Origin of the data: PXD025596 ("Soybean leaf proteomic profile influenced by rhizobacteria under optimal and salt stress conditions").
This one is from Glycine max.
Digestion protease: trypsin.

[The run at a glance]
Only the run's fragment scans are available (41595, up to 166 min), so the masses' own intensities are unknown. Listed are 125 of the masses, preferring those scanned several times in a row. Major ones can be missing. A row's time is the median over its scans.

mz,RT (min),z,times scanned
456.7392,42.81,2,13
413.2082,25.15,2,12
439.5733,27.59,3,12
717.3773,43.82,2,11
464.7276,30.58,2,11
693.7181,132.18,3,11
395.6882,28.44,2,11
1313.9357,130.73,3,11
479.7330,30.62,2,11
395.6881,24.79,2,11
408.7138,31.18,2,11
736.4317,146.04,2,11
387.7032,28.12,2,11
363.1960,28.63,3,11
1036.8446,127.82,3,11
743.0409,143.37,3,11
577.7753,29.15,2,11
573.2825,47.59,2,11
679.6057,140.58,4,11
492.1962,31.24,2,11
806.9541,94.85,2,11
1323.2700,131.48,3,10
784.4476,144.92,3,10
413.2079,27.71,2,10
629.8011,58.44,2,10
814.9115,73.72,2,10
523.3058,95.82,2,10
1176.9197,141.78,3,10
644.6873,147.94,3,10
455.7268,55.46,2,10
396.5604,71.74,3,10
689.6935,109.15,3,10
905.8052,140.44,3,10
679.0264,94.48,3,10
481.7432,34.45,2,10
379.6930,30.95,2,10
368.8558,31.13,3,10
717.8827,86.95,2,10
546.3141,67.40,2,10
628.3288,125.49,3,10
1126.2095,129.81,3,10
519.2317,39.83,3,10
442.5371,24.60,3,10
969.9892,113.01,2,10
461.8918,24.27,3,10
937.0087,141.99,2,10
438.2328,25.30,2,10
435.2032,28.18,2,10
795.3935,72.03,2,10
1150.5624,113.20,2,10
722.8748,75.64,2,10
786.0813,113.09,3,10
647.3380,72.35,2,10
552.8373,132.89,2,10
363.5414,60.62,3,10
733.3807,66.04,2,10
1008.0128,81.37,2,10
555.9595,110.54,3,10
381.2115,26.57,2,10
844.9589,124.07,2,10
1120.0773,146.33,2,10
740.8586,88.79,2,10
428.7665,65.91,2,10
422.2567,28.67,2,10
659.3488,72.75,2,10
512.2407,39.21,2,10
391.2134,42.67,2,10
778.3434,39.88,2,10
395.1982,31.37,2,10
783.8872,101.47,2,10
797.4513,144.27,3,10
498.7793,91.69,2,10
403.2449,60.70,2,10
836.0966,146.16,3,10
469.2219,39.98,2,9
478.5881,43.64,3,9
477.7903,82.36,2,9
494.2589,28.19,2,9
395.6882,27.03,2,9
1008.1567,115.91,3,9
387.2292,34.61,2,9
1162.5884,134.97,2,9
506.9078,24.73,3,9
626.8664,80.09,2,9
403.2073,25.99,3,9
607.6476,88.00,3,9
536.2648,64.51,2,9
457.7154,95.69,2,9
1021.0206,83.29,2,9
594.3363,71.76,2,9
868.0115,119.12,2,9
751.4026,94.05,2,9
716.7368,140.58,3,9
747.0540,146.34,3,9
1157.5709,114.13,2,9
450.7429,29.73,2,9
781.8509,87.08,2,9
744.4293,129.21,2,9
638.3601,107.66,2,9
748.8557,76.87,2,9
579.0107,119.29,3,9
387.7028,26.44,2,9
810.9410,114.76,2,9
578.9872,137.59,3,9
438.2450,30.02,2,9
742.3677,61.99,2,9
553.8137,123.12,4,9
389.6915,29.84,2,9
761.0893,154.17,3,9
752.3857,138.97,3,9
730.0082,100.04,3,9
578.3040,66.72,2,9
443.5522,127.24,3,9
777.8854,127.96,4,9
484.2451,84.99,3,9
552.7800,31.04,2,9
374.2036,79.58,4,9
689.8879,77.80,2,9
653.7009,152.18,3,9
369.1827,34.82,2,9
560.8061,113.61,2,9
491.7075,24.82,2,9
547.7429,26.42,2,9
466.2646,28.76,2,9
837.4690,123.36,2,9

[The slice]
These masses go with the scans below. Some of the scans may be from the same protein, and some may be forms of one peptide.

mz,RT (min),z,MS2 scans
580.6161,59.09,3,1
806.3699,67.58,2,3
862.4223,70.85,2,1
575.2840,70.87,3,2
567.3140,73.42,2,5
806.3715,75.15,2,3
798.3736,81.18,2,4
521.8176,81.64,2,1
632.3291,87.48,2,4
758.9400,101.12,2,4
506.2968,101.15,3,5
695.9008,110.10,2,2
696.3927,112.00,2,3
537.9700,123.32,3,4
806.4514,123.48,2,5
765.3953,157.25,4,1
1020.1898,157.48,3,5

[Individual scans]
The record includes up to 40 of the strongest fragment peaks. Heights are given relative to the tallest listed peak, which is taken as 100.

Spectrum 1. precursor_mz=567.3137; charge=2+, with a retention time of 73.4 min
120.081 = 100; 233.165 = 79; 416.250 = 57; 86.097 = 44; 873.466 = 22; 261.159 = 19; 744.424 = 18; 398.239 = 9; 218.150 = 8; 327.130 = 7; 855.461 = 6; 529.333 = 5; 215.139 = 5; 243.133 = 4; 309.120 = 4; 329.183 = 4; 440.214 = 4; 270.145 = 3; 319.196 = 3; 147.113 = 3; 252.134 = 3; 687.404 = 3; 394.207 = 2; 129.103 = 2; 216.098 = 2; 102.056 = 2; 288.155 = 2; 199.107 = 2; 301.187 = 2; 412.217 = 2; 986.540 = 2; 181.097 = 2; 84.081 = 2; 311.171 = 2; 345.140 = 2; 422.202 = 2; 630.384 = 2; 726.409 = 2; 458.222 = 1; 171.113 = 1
Call: FLEGGTLPTAK (very strong)
Protein: F-ATPase gamma subunit (ATPC, I1MFH3)
Fragment assignments: {"y1": 147.113, "y2": 218.150, "y3": 319.196, "y4": 416.250, "y5": 529.333, "y6": 630.384, "y7": 687.404, "y8": 744.424, "y9": 873.466, "b2": 261.159, "y1-18": 129.103, "y3-18": 301.187, "y4-18": 398.239, "y8-18": 726.409, "y9-18": 855.461, "a2": 233.165, "internal PT-28": 171.113, "internal PT-18": 181.097, "internal PT": 199.107, "internal TL": 215.139, "internal GGT": 216.098, "internal LE": 243.133, "internal PTA-18": 252.134, "internal PTA": 270.145, "internal GGTL": 329.183, "internal EGGT": 345.140, "imm(K-17)": 84.081, "imm(L/I)": 86.097, "imm(E)": 102.056, "imm(F)": 120.081}

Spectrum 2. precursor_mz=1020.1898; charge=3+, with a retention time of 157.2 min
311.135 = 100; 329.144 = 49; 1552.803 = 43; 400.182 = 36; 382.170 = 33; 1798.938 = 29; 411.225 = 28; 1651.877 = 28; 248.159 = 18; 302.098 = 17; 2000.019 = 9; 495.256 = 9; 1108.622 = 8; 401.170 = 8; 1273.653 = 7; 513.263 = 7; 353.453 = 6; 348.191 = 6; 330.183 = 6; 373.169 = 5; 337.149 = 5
Call: EAQAIADDVFSLFVSEEVDKVELLYTK (strong)
Protein: F-ATPase gamma subunit (ATPC, I1MFH3)
Fragment assignments: {"y2": 248.159, "y3": 411.225, "y9": 1108.622, "y13": 1552.803, "y14": 1651.877, "y15": 1798.938, "y22(2+)": 1273.653, "b3": 329.144, "b4": 400.182, "b5": 513.263, "b3-18": 311.135, "b4-18": 382.170, "b5-18": 495.256, "internal ADD": 302.098, "internal FSL-18": 330.183, "internal FSL": 348.191}

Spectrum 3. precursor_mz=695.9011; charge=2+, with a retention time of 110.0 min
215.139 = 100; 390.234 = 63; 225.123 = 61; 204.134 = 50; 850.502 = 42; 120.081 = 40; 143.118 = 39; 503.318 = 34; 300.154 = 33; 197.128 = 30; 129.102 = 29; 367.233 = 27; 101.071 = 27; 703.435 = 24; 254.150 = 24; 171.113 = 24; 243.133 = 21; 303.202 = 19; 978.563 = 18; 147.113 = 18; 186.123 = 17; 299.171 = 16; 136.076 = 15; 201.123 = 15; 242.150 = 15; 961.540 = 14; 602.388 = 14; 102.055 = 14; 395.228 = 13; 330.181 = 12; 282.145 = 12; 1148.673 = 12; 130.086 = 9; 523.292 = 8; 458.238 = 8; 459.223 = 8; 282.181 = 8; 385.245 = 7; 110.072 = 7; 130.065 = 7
Call: ELGLQFTVISVGK (very strong)
Protein: a variant or close relative of F-ATPase gamma subunit (ATPC, I1MFH3)
Fragment assignments: {"y1": 147.113, "y2": 204.134, "y3": 303.202, "y4": 390.234, "y5": 503.318, "y6": 602.388, "y7": 703.435, "y8": 850.502, "y9": 978.563, "y11": 1148.673, "b2": 243.133, "b3": 300.154, "y1-18": 129.102, "y1-17": 130.086, "y2-18": 186.123, "y9-17": 961.540, "b2-18": 225.123, "b3-18": 282.145, "b4-18": 395.228, "b5-18": 523.292, "a1": 102.055, "a2": 215.139, "internal LG-28": 143.118, "internal LG": 171.113, "internal TV": 201.123, "internal LQ": 242.150, "internal GLQ": 299.171, "imm(Q)": 101.071, "imm(F)": 120.081}

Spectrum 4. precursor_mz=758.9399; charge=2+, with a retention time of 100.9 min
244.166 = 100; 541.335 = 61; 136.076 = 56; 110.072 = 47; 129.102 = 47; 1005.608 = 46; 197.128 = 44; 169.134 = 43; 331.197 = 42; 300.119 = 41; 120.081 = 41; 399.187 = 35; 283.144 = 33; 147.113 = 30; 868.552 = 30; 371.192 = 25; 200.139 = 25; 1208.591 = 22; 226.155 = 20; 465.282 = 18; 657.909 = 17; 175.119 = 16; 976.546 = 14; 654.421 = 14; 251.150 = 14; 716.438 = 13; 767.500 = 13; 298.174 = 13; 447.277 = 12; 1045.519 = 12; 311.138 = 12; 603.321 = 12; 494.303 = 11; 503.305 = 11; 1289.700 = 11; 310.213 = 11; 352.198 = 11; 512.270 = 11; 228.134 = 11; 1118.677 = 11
Call: SDPVIHTLLPLSPK (very strong)
Protein: F-ATPase gamma subunit (ATPC, I1MFH3)
Fragment assignments: {"y1": 147.113, "y2": 244.166, "y3": 331.197, "y5": 541.335, "y6": 654.421, "y7": 767.500, "y8": 868.552, "y9": 1005.608, "y9(2+)": 503.305, "y12(2+)": 657.909, "b3": 300.119, "b4": 399.187, "b5": 512.270, "b9": 976.546, "y1-18": 129.102, "y2-18": 226.155, "y9-18(2+)": 494.303, "a4": 371.192, "internal PV-28": 169.134, "internal PV": 197.128, "internal IH": 251.150, "internal PLS": 298.174, "internal PVI": 310.213, "internal IHT": 352.198, "internal IHTL": 465.282, "imm(H)": 110.072}

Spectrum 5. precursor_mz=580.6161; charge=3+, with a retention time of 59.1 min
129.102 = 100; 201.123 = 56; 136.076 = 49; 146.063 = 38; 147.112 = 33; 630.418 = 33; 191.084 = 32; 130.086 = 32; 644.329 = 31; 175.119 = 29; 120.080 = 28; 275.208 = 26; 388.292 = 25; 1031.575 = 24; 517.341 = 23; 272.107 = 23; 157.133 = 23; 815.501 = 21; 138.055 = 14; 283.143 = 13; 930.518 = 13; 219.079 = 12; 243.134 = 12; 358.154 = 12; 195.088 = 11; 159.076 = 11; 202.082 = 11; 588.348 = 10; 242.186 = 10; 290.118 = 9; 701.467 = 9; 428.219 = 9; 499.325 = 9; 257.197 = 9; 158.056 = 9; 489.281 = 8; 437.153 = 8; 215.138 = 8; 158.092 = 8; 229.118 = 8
Call: MSAM[+15.9949]SNATDNAIELKK (very strong)
Protein: F-ATPase gamma subunit (ATPC, I1MFH3)
Fragment assignments: {"y1": 147.112, "y2": 275.208, "y3": 388.292, "y4": 517.341, "y5": 630.418, "y7": 815.501, "y8": 930.518, "y9": 1031.575, "b2": 219.079, "b3": 290.118, "b4": 437.153, "y1-18": 129.102, "y1-17": 130.086, "y2-18": 257.197, "y4-18": 499.325, "b3-18": 272.107, "a2": 191.084}

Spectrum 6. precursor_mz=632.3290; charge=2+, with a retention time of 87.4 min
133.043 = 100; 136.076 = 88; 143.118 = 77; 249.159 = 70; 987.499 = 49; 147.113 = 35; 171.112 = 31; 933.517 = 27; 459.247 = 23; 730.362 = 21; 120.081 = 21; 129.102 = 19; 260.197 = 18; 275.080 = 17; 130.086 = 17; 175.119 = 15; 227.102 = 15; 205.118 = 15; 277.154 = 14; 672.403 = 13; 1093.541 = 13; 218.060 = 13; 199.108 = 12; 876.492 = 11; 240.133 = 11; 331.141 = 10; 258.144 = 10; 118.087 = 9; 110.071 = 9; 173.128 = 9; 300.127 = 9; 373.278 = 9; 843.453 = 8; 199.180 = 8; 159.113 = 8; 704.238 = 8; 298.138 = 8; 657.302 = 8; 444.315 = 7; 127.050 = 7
Call: GLC[+57.0215]GGFNNAIIK (very strong)
Protein: F-ATPase gamma subunit (ATPC, I1MFH3)
Fragment assignments: {"y1": 147.113, "y2": 260.197, "y3": 373.278, "y4": 444.315, "y6": 672.403, "y8": 876.492, "y9": 933.517, "y10": 1093.541, "b2": 171.112, "b3": 331.141, "y1-18": 129.102, "y1-17": 130.086, "a2": 143.118, "internal C[+57.0215]GG": 275.080, "internal NNA": 300.127, "imm(F)": 120.081, "imm(C(cam))": 133.043}

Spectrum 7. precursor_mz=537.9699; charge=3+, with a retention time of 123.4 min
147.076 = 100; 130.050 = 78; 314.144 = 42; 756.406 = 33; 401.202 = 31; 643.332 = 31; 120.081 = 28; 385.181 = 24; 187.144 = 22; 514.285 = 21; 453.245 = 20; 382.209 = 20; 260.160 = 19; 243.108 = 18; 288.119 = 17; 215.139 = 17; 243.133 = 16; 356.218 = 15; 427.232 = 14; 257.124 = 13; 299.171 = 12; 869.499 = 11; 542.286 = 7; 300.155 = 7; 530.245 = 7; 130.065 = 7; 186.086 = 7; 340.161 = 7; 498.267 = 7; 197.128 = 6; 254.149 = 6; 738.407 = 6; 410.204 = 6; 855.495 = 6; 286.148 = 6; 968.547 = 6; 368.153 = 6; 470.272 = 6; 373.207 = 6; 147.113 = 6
Call: ITGEILEIVAGANALQ (very strong)
Protein: F-ATPase gamma subunit (ATPC, I1MFH3)
Fragment assignments: {"y1": 147.076, "y2": 260.160, "b2": 215.139, "b4": 401.202, "b5": 514.285, "b7": 756.406, "b8": 869.499, "y1-17": 130.050, "y2-17": 243.133, "y4-18": 427.232, "b2-18": 197.128, "b3-18": 254.149, "b7-18": 738.407, "a2": 187.144, "a4": 373.207, "internal AN": 186.086, "internal GAN": 243.108, "internal ANA": 257.124, "internal TGE": 288.119, "internal NAL": 299.171, "internal GEI": 300.155, "internal AGAN": 314.144, "internal EIL": 356.218}

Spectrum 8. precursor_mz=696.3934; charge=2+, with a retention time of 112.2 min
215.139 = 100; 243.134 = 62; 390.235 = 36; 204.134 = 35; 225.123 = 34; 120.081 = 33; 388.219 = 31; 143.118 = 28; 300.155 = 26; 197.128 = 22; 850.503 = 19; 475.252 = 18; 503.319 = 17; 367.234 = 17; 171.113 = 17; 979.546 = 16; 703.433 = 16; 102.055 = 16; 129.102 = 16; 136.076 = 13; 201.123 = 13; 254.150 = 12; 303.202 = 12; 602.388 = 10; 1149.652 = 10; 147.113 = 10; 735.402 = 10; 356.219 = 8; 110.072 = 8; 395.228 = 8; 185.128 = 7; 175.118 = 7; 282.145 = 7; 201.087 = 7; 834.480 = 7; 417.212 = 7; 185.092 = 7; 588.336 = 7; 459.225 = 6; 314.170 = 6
Call: ELGLEFTVISVGK (very strong)
Protein: F-ATPase gamma subunit (ATPC, I1MFH3)
Fragment assignments: {"y1": 147.113, "y2": 204.134, "y3": 303.202, "y4": 390.235, "y5": 503.319, "y6": 602.388, "y7": 703.433, "y8": 850.503, "y9": 979.546, "y11": 1149.652, "b2": 243.134, "b3": 300.155, "y1-18": 129.102, "b2-18": 225.123, "b3-18": 282.145, "b4-18": 395.228, "a1": 102.055, "a2": 215.139, "internal LG-28": 143.118, "internal LG": 171.113, "internal TV": 201.123, "imm(F)": 120.081}

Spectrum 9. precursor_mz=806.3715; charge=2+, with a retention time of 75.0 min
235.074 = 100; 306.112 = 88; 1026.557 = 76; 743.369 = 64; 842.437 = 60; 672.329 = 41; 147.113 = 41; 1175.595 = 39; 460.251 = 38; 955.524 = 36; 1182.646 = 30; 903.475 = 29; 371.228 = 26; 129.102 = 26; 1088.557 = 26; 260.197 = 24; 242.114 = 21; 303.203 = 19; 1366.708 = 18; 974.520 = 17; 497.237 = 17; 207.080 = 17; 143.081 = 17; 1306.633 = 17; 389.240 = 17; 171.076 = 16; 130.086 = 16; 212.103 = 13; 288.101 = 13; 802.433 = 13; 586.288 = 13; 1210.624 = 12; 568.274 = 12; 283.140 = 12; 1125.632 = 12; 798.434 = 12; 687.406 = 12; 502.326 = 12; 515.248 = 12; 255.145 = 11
Against scan 5, this peptide measures about 128.10 Da lighter. The peaks in common include scan 5's y1. Shifted by that mass: scan 5's y3 to 260.197 (y2 here), y4 to 389.240 (y3 here), y5 to 502.326 (y4 here), y7 to 687.406 (y6 here), y8 to 802.433 (y7 here).
Call: M[+15.9949]SAMSNATDNAIELK (very strong)
Protein: F-ATPase gamma subunit (ATPC, I1MFH3)
Fragment assignments: {"y1": 147.113, "y2": 260.197, "y3": 389.240, "y4": 502.326, "y6": 687.406, "y7": 802.433, "y8": 903.475, "y9": 974.520, "y10": 1088.557, "y11": 1175.595, "y12": 1306.633, "b2": 235.074, "b3": 306.112, "y1-18": 129.102, "y1-17": 130.086, "y3-18": 371.228, "b2-64": 171.076, "b3-64": 242.114, "b3-18": 288.101, "a2": 207.080}
Likely also present: AASAEGVALVAPDTSPR [z=2] - b2 143.081, y4 460.251, b7 586.288, y6 672.329, y7 743.369, y8 842.437, y9 955.524, y10 1026.557, y11 1125.632, y12 1182.646

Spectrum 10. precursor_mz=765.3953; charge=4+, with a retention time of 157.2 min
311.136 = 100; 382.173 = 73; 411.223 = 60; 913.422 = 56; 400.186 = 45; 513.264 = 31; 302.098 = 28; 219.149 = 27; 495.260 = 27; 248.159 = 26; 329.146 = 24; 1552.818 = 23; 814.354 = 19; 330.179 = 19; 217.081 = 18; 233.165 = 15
The same neutral mass as scan 2, at another charge and at about the same time. Shared peaks include scan 2's b3, b5, y2, y3 and y13.
Call: EAQAIADDVFSLFVSEEVDKVELLYTK (strong)
Protein: F-ATPase gamma subunit (ATPC, I1MFH3)
Fragment assignments: {"y2": 248.159, "y3": 411.223, "y13": 1552.818, "b3": 329.146, "b5": 513.264, "b8": 814.354, "b9": 913.422, "b3-18": 311.136, "b4-18": 382.173, "b5-18": 495.260, "internal SE": 217.081, "internal ADD": 302.098}

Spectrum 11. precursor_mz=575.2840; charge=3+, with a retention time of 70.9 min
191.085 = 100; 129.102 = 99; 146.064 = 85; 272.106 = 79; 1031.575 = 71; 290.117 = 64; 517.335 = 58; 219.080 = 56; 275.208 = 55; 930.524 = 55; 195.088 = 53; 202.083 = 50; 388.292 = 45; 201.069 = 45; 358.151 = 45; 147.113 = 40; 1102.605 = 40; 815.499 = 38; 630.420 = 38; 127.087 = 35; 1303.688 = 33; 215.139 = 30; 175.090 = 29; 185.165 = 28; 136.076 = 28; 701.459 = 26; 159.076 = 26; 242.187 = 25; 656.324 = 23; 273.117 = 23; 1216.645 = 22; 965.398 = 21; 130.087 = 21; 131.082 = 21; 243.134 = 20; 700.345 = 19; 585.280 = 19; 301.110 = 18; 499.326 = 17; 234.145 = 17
Relative to scan 5, this peptide measures about 16.00 Da lighter. The peaks in common include scan 5's y1, y2, y3, y4, y5, y7, y8 and y9.
Call: MSAMSNATDNAIELKK (very strong)
Protein: F-ATPase gamma subunit (ATPC, I1MFH3)
Fragment assignments: {"y1": 147.113, "y2": 275.208, "y3": 388.292, "y4": 517.335, "y5": 630.420, "y6": 701.459, "y7": 815.499, "y8": 930.524, "y9": 1031.575, "y10": 1102.605, "y11": 1216.645, "y12": 1303.688, "b2": 219.080, "b3": 290.117, "y1-18": 129.102, "y1-17": 130.087, "y4-18": 499.326, "b2-18": 201.069, "b3-18": 272.106, "a2": 191.085, "internal SA-28": 131.082, "internal SA": 159.076, "internal SN": 202.083, "internal IE-28": 215.139, "internal LK": 242.187, "internal IE": 243.134}

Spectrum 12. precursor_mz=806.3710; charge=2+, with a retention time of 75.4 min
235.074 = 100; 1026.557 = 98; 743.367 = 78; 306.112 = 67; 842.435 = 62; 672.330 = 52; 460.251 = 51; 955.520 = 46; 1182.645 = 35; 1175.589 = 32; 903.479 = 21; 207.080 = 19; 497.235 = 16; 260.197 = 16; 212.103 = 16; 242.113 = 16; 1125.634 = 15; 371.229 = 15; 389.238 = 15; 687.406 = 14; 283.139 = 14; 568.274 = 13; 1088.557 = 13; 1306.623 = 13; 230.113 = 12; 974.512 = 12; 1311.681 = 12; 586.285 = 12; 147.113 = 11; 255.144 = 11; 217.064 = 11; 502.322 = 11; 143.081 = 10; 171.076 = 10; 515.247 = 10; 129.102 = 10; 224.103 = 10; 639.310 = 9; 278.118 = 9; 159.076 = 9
The same precursor as scan 9 and at about the same time. Recurring here: scan 9's y3, y4, y6, y8, y9, y10, y11 and y12.
Call: M[+15.9949]SAMSNATDNAIELK (very strong)
Protein: F-ATPase gamma subunit (ATPC, I1MFH3)
Fragment assignments: {"y1": 147.113, "y2": 260.197, "y3": 389.238, "y4": 502.322, "y6": 687.406, "y8": 903.479, "y9": 974.512, "y10": 1088.557, "y11": 1175.589, "y12": 1306.623, "b2": 235.074, "b3": 306.112, "y1-18": 129.102, "y3-18": 371.229, "b2-64": 171.076, "b2-18": 217.064, "b3-64": 242.113, "a2": 207.080, "a3": 278.118}
Likely also present: AASAEGVALVAPDTSPR [z=2] - b2 143.081, b3 230.113, y4 460.251, b7 586.285, y6 672.330, y7 743.367, y8 842.435, y9 955.520, y10 1026.557, y12 1182.645, y13 1311.681

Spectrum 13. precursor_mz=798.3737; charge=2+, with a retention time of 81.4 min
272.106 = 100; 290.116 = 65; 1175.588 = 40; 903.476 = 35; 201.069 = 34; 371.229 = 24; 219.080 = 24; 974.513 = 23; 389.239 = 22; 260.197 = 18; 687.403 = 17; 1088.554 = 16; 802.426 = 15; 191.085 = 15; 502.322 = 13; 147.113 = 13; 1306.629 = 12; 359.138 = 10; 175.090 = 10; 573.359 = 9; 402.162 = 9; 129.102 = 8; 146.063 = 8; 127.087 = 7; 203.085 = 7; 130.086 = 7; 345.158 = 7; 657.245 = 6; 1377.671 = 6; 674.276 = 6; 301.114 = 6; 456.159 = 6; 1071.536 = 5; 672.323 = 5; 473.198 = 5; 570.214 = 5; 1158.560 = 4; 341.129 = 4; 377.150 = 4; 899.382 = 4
Compared with scan 12, this peptide measures about 15.99 Da lighter. The peaks in common include that scan's y3, y4, y6, y8, y9, y10, y11 and y12. Shifted by that mass: scan 12's b2 to 219.080, b3 to 290.116.
Call: MSAMSNATDNAIELK (very strong)
Protein: F-ATPase gamma subunit (ATPC, I1MFH3)
Fragment assignments: {"y1": 147.113, "y2": 260.197, "y3": 389.239, "y4": 502.322, "y5": 573.359, "y6": 687.403, "y7": 802.426, "y8": 903.476, "y9": 974.513, "y10": 1088.554, "y11": 1175.588, "y12": 1306.629, "y13": 1377.671, "b2": 219.080, "b3": 290.116, "y1-18": 129.102, "y1-17": 130.086, "y3-18": 371.229, "y10-17": 1071.536, "y11-17": 1158.560, "b2-18": 201.069, "b3-18": 272.106, "a2": 191.085, "internal AM-28": 175.090, "internal AM": 203.085, "internal DNA": 301.114, "internal SAMS": 377.150, "internal NATD": 402.162}

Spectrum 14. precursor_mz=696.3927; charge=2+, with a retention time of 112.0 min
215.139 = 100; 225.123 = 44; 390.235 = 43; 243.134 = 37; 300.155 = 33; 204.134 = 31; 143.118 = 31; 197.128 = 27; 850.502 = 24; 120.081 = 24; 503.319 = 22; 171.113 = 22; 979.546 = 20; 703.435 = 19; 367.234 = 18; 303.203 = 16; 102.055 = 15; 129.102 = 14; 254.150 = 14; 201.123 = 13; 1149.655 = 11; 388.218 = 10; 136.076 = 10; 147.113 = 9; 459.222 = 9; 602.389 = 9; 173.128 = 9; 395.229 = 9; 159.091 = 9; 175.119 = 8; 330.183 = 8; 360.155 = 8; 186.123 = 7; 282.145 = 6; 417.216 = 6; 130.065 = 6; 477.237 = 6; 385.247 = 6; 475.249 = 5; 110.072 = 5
The same precursor as scan 8 and at about the same time. Recurring here: scan 8's y3, y4, y5, y6, y7, y8, y9 and y11.
Call: ELGLEFTVISVGK (very strong)
Protein: F-ATPase gamma subunit (ATPC, I1MFH3)
Fragment assignments: {"y1": 147.113, "y2": 204.134, "y3": 303.203, "y4": 390.235, "y5": 503.319, "y6": 602.389, "y7": 703.435, "y8": 850.502, "y9": 979.546, "y11": 1149.655, "b2": 243.134, "b3": 300.155, "y1-18": 129.102, "y2-18": 186.123, "b2-18": 225.123, "b3-18": 282.145, "b4-18": 395.229, "a1": 102.055, "a2": 215.139, "internal LG-28": 143.118, "internal LG": 171.113, "internal TV-28": 173.128, "internal TV": 201.123, "internal EFTV": 477.237, "imm(F)": 120.081}

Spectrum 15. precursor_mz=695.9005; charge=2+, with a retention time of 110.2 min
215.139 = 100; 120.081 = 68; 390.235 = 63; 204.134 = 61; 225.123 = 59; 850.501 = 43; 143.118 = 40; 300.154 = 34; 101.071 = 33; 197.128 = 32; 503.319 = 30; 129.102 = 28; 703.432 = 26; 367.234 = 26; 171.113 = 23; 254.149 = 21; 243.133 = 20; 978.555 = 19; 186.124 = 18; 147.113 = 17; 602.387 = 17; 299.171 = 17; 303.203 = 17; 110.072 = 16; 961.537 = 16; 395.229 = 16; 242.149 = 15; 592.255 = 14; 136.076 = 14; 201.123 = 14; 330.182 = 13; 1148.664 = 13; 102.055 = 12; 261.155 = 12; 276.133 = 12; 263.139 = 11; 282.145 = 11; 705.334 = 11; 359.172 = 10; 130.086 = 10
Same precursor as scan 3 and at about the same time. The peaks in common include that scan's y3, y4, y5, y6, y7, y8, y9 and y11.
Call: ELGLQFTVISVGK (very strong)
Protein: a variant or close relative of F-ATPase gamma subunit (ATPC, I1MFH3)
Fragment assignments: {"y1": 147.113, "y2": 204.134, "y3": 303.203, "y4": 390.235, "y5": 503.319, "y6": 602.387, "y7": 703.432, "y8": 850.501, "y9": 978.555, "y11": 1148.664, "b2": 243.133, "b3": 300.154, "y1-18": 129.102, "y1-17": 130.086, "y2-18": 186.124, "y9-17": 961.537, "b2-18": 225.123, "b3-18": 282.145, "b4-18": 395.229, "a1": 102.055, "a2": 215.139, "internal LG-28": 143.118, "internal LG": 171.113, "internal TV": 201.123, "internal LQ": 242.149, "internal QF": 276.133, "internal GLQ": 299.171, "imm(Q)": 101.071, "imm(F)": 120.081}

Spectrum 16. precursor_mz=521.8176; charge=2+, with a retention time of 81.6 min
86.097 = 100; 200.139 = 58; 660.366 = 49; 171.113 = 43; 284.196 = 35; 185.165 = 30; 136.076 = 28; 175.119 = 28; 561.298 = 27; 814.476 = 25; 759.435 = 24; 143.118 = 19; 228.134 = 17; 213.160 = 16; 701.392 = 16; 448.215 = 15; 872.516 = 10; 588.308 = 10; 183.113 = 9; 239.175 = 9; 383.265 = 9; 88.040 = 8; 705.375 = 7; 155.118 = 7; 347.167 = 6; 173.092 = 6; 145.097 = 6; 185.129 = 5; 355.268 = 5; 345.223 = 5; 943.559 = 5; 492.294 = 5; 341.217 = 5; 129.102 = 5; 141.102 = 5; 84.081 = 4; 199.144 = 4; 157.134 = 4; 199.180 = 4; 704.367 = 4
Call: VALVVITGDR (very strong)
Protein: a variant or close relative of F-ATPase gamma subunit (ATPC, I1MFH3)
Fragment assignments: {"y1": 175.119, "y3": 347.167, "y4": 448.215, "y5": 561.298, "y6": 660.366, "y7": 759.435, "y8": 872.516, "y9": 943.559, "b2": 171.113, "b3": 284.196, "b4": 383.265, "a2": 143.118, "a4": 355.268, "internal AL-28": 157.134, "internal AL": 185.129, "internal LV-28": 185.165, "internal VV": 199.144, "internal LV": 213.160, "imm(L/I)": 86.097, "imm(D)": 88.040}
Likely also present: NILLNEGIR [z=2] - b2 228.134, b3 341.217, y3 345.223, y5 588.308, y6 701.392, y7 814.476

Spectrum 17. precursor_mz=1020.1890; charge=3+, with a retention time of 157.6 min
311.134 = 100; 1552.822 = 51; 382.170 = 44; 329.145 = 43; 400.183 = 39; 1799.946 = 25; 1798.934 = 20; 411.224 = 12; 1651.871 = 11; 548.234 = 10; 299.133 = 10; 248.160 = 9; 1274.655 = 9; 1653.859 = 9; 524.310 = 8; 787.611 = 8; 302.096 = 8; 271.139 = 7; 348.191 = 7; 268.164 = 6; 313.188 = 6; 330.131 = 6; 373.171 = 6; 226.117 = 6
The same precursor as scan 2 and at about the same time. The peaks in common include that scan's b3, b4, y2, y3, y13, y14 and y15.
Call: EAQAIADDVFSLFVSEEVDKVELLYTK (strong)
Protein: F-ATPase gamma subunit (ATPC, I1MFH3)
Fragment assignments: {"y2": 248.160, "y3": 411.224, "y4": 524.310, "y13": 1552.822, "y14": 1651.871, "y15": 1798.934, "b3": 329.145, "b4": 400.183, "b3-18": 311.134, "b4-18": 382.170, "internal AQA": 271.139, "internal ADD": 302.096, "internal QAI": 313.188, "internal DDV": 330.131, "internal FSL": 348.191, "y15 M+1": 1799.946}

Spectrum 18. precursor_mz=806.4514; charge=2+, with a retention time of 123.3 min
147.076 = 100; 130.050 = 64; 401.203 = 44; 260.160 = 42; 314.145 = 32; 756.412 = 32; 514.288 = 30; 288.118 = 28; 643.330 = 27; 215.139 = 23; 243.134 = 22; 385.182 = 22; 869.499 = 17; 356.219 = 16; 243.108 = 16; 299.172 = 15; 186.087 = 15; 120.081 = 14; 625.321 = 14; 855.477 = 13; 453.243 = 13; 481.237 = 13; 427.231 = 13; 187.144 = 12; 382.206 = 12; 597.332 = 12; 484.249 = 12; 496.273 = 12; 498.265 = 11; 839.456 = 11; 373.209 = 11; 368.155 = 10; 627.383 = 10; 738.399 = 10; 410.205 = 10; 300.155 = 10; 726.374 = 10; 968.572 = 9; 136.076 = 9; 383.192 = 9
The same neutral mass as scan 7, in a different charge state and at about the same time. Recurring here: scan 7's b2, b4, b5, b7, b8, y1 and y2.
Call: ITGEILEIVAGANALQ (very strong)
Protein: F-ATPase gamma subunit (ATPC, I1MFH3)
Fragment assignments: {"y1": 147.076, "y2": 260.160, "b2": 215.139, "b4": 401.203, "b5": 514.288, "b7": 756.412, "b8": 869.499, "b9": 968.572, "y1-17": 130.050, "y2-17": 243.134, "y4-18": 427.231, "y8-17": 726.374, "y9-17": 839.456, "b4-18": 383.192, "b5-18": 496.273, "b7-18": 738.399, "a2": 187.144, "a4": 373.209, "internal AN": 186.087, "internal GAN": 243.108, "internal TGE": 288.118, "internal NAL": 299.172, "internal GEI": 300.155, "internal AGAN": 314.145, "internal EIL": 356.219}

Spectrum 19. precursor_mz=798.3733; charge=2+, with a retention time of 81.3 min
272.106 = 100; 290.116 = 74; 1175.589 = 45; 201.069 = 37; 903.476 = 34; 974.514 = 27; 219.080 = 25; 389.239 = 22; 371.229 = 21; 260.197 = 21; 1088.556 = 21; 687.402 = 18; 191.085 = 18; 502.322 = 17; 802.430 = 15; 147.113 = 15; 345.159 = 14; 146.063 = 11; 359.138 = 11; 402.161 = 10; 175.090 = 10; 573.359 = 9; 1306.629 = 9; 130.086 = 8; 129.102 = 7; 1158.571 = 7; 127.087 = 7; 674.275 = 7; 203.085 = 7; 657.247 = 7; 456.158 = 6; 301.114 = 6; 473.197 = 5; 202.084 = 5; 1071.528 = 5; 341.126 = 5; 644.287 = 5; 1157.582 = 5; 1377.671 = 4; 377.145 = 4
The same precursor as scan 13 and at about the same time. Recurring here: scan 13's y6, y7, y8, y9, y10, y11, y12 and y13.
Call: MSAMSNATDNAIELK (very strong)
Protein: F-ATPase gamma subunit (ATPC, I1MFH3)
Fragment assignments: {"y1": 147.113, "y2": 260.197, "y3": 389.239, "y4": 502.322, "y5": 573.359, "y6": 687.402, "y7": 802.430, "y8": 903.476, "y9": 974.514, "y10": 1088.556, "y11": 1175.589, "y12": 1306.629, "y13": 1377.671, "b2": 219.080, "b3": 290.116, "y1-18": 129.102, "y1-17": 130.086, "y3-18": 371.229, "y10-17": 1071.528, "y11-18": 1157.582, "y11-17": 1158.571, "b2-18": 201.069, "b3-18": 272.106, "a2": 191.085, "internal AM-28": 175.090, "internal SN": 202.084, "internal AM": 203.085, "internal DNA": 301.114, "internal NATD": 402.161}

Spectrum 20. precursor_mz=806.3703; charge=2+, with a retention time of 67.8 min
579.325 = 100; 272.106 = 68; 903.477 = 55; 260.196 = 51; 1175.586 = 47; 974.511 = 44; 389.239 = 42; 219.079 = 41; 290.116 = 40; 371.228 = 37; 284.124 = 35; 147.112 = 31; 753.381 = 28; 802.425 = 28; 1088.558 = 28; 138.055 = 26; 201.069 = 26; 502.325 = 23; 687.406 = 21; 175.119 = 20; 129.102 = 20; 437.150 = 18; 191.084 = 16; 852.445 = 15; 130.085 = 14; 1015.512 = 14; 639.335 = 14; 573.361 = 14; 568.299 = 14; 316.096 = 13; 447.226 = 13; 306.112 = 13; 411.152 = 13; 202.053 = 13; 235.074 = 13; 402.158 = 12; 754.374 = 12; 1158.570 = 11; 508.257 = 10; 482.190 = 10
The same precursor as scan 12, but 8 min earlier. A modification may sit on another residue here, which would move the fragments between the two sites. Recurring here: that scan's y2, y3, y4, y6, y8, y9, y10 and y11.
Call: MSAM[+15.9949]SNATDNAIELK (very strong)
Protein: F-ATPase gamma subunit (ATPC, I1MFH3)
Fragment assignments: {"y1": 147.112, "y2": 260.196, "y3": 389.239, "y4": 502.325, "y5": 573.361, "y6": 687.406, "y7": 802.425, "y8": 903.477, "y9": 974.511, "y10": 1088.558, "y11": 1175.586, "b2": 219.079, "b3": 290.116, "b4": 437.150, "y1-18": 129.102, "y1-17": 130.085, "y3-18": 371.228, "y11-17": 1158.570, "b2-18": 201.069, "b3-18": 272.106, "a2": 191.084, "internal M[+15.9949]S": 235.074, "internal SAM[+15.9949]": 306.112, "internal NATD": 402.158}

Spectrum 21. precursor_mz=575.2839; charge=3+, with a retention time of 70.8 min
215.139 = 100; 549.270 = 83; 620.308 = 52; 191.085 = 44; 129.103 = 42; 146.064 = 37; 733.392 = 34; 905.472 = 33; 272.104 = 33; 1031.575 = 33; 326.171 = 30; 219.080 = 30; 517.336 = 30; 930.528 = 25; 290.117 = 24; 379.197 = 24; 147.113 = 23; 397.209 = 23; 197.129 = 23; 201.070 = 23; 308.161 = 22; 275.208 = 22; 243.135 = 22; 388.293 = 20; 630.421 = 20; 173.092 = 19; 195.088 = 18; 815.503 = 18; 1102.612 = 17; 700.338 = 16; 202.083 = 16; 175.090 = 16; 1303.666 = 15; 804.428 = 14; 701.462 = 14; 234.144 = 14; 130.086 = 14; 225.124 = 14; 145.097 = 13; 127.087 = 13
Same precursor as scan 11 and at about the same time. Shared peaks include scan 11's y3, y4, y5, y6, y7, y8, y9 and y10.
Call: MSAMSNATDNAIELKK (very strong)
Protein: F-ATPase gamma subunit (ATPC, I1MFH3)
Fragment assignments: {"y1": 147.113, "y2": 275.208, "y3": 388.293, "y4": 517.336, "y5": 630.421, "y6": 701.462, "y7": 815.503, "y8": 930.528, "y9": 1031.575, "y10": 1102.612, "b2": 219.080, "b3": 290.117, "y1-18": 129.103, "y1-17": 130.086, "b2-18": 201.070, "b3-18": 272.104, "a2": 191.085}

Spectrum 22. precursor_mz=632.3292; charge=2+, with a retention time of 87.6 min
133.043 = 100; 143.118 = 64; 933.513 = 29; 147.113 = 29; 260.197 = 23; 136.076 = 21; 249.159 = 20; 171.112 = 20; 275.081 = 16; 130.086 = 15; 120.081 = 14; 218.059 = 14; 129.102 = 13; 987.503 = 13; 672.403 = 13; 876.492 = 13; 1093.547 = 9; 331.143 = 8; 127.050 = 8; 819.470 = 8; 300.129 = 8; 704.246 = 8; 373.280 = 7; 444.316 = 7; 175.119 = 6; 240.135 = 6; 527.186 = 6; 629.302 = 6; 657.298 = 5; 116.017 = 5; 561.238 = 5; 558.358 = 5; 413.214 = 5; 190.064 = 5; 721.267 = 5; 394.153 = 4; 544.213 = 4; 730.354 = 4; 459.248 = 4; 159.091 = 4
Same precursor as scan 6 and at about the same time. Recurring here: that scan's y1, y2, y3, y4, y6, y8, y9 and y10.
Call: GLC[+57.0215]GGFNNAIIK (very strong)
Protein: F-ATPase gamma subunit (ATPC, I1MFH3)
Fragment assignments: {"y1": 147.113, "y2": 260.197, "y3": 373.280, "y4": 444.316, "y5": 558.358, "y6": 672.403, "y7": 819.470, "y8": 876.492, "y9": 933.513, "y10": 1093.547, "b2": 171.112, "b3": 331.143, "y1-18": 129.102, "y1-17": 130.086, "a2": 143.118, "internal C[+57.0215]G-28": 190.064, "internal C[+57.0215]G": 218.059, "internal C[+57.0215]GG": 275.081, "internal NNA": 300.129, "internal NNAI": 413.214, "imm(F)": 120.081, "imm(C(cam))": 133.043}

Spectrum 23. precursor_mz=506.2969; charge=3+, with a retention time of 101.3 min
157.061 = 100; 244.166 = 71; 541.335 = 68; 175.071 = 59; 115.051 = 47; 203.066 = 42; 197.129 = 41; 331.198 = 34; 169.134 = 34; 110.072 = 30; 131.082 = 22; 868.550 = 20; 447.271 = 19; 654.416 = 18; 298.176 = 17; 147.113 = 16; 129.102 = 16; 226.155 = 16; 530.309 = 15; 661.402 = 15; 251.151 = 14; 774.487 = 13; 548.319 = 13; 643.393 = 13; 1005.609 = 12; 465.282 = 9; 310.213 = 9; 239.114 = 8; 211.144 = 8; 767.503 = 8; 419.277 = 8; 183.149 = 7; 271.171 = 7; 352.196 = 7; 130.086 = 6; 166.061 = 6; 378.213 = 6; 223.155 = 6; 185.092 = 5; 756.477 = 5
The same neutral mass as scan 4, in a different charge state and at about the same time. Recurring here: scan 4's y1, y2, y3, y5, y6, y7, y8 and y9.
Call: SDPVIHTLLPLSPK (very strong)
Protein: F-ATPase gamma subunit (ATPC, I1MFH3)
Fragment assignments: {"y1": 147.113, "y2": 244.166, "y3": 331.198, "y5": 541.335, "y5(2+)": 271.171, "y6": 654.416, "y7": 767.503, "y8": 868.550, "y9": 1005.609, "b2": 203.066, "y1-18": 129.102, "y1-17": 130.086, "y2-18": 226.155, "a2": 175.071, "internal PV-28": 169.134, "internal LP-28": 183.149, "internal SP": 185.092, "internal PV": 197.129, "internal LP": 211.144, "internal IH-28": 223.155, "internal HT": 239.114, "internal IH": 251.151, "internal PLS": 298.176, "internal PVI": 310.213, "internal IHT": 352.196, "internal PVIH": 447.271, "internal IHTL": 465.282, "internal PVIHT": 548.319, "internal PVIHTL": 661.402, "imm(H)": 110.072}

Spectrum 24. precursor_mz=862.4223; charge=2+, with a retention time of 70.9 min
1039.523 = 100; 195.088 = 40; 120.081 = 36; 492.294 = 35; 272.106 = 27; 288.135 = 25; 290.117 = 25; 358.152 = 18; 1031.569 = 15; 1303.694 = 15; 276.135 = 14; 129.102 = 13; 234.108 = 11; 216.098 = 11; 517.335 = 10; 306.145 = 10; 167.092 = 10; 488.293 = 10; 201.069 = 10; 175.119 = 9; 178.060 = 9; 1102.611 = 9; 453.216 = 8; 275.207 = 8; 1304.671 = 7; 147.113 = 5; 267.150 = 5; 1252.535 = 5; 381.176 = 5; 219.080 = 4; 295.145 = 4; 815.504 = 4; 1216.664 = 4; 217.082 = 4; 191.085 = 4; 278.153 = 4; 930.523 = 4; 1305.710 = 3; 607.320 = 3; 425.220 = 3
The same neutral mass as scan 11, at another charge and at about the same time. The peaks in common include that scan's y2, y4, y7, y8, y9, y10, y11 and y12.
Call: MSAMSNATDNAIELKK (very strong)
Protein: F-ATPase gamma subunit (ATPC, I1MFH3)
Fragment assignments: {"y1": 147.113, "y2": 275.207, "y4": 517.335, "y7": 815.504, "y8": 930.523, "y9": 1031.569, "y10": 1102.611, "y11": 1216.664, "y12": 1303.694, "b2": 219.080, "b3": 290.117, "y1-18": 129.102, "b2-18": 201.069, "b3-18": 272.106, "a2": 191.085}

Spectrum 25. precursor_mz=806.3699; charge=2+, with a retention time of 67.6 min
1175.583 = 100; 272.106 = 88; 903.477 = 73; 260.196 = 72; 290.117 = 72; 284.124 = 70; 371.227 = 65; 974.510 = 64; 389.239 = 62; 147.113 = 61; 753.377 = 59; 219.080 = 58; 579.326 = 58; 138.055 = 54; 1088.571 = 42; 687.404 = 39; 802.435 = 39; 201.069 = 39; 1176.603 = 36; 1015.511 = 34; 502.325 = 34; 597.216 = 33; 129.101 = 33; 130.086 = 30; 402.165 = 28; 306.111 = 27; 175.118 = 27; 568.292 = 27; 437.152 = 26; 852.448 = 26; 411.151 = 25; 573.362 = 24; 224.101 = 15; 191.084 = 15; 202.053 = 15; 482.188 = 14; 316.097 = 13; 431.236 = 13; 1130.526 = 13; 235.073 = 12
Same precursor as scan 20 and at about the same time. The peaks in common include scan 20's y4, y5, y6, y7, y8, y9, y10 and y11.
Call: MSAM[+15.9949]SNATDNAIELK (very strong)
Protein: F-ATPase gamma subunit (ATPC, I1MFH3)
Fragment assignments: {"y1": 147.113, "y2": 260.196, "y3": 389.239, "y4": 502.325, "y5": 573.362, "y6": 687.404, "y7": 802.435, "y8": 903.477, "y9": 974.510, "y10": 1088.571, "y11": 1175.583, "b2": 219.080, "b3": 290.117, "b4": 437.152, "y1-18": 129.101, "y1-17": 130.086, "y3-18": 371.227, "b2-18": 201.069, "b3-18": 272.106, "a2": 191.084, "internal M[+15.9949]S": 235.073, "internal SAM[+15.9949]": 306.111, "internal NATD": 402.165}

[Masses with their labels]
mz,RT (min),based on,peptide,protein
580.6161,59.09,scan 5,MSAM[+15.9949]SNATDNAIELKK,ATPC
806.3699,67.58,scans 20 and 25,MSAM[+15.9949]SNATDNAIELK,ATPC
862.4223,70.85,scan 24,MSAMSNATDNAIELKK,ATPC
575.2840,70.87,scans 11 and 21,MSAMSNATDNAIELKK,ATPC
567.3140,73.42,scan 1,FLEGGTLPTAK,ATPC
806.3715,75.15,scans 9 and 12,M[+15.9949]SAMSNATDNAIELK,ATPC
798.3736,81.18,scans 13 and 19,MSAMSNATDNAIELK,ATPC
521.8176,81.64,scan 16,VALVVITGDR,a variant or close relative of ATPC
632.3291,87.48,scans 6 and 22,GLC[+57.0215]GGFNNAIIK,ATPC
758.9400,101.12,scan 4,SDPVIHTLLPLSPK,ATPC
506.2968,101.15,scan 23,SDPVIHTLLPLSPK,ATPC
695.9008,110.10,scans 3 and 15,ELGLQFTVISVGK,a variant or close relative of ATPC
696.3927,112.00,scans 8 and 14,ELGLEFTVISVGK,ATPC
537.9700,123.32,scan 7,ITGEILEIVAGANALQ,ATPC
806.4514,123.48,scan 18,ITGEILEIVAGANALQ,ATPC
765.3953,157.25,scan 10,EAQAIADDVFSLFVSEEVDKVELLYTK,ATPC
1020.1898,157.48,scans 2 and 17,EAQAIADDVFSLFVSEEVDKVELLYTK,ATPC

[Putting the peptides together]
- Scans 1, 2, 3, 4, 5, 6, 7, 8, 9, 10, 11, 12, 13, 14, 15, 16, 17, 18, 19, 20, 21, 22, 23, 24 and 25: 10 peptides of F-ATPase gamma subunit (ATPC, I1MFH3) or of its close relatives.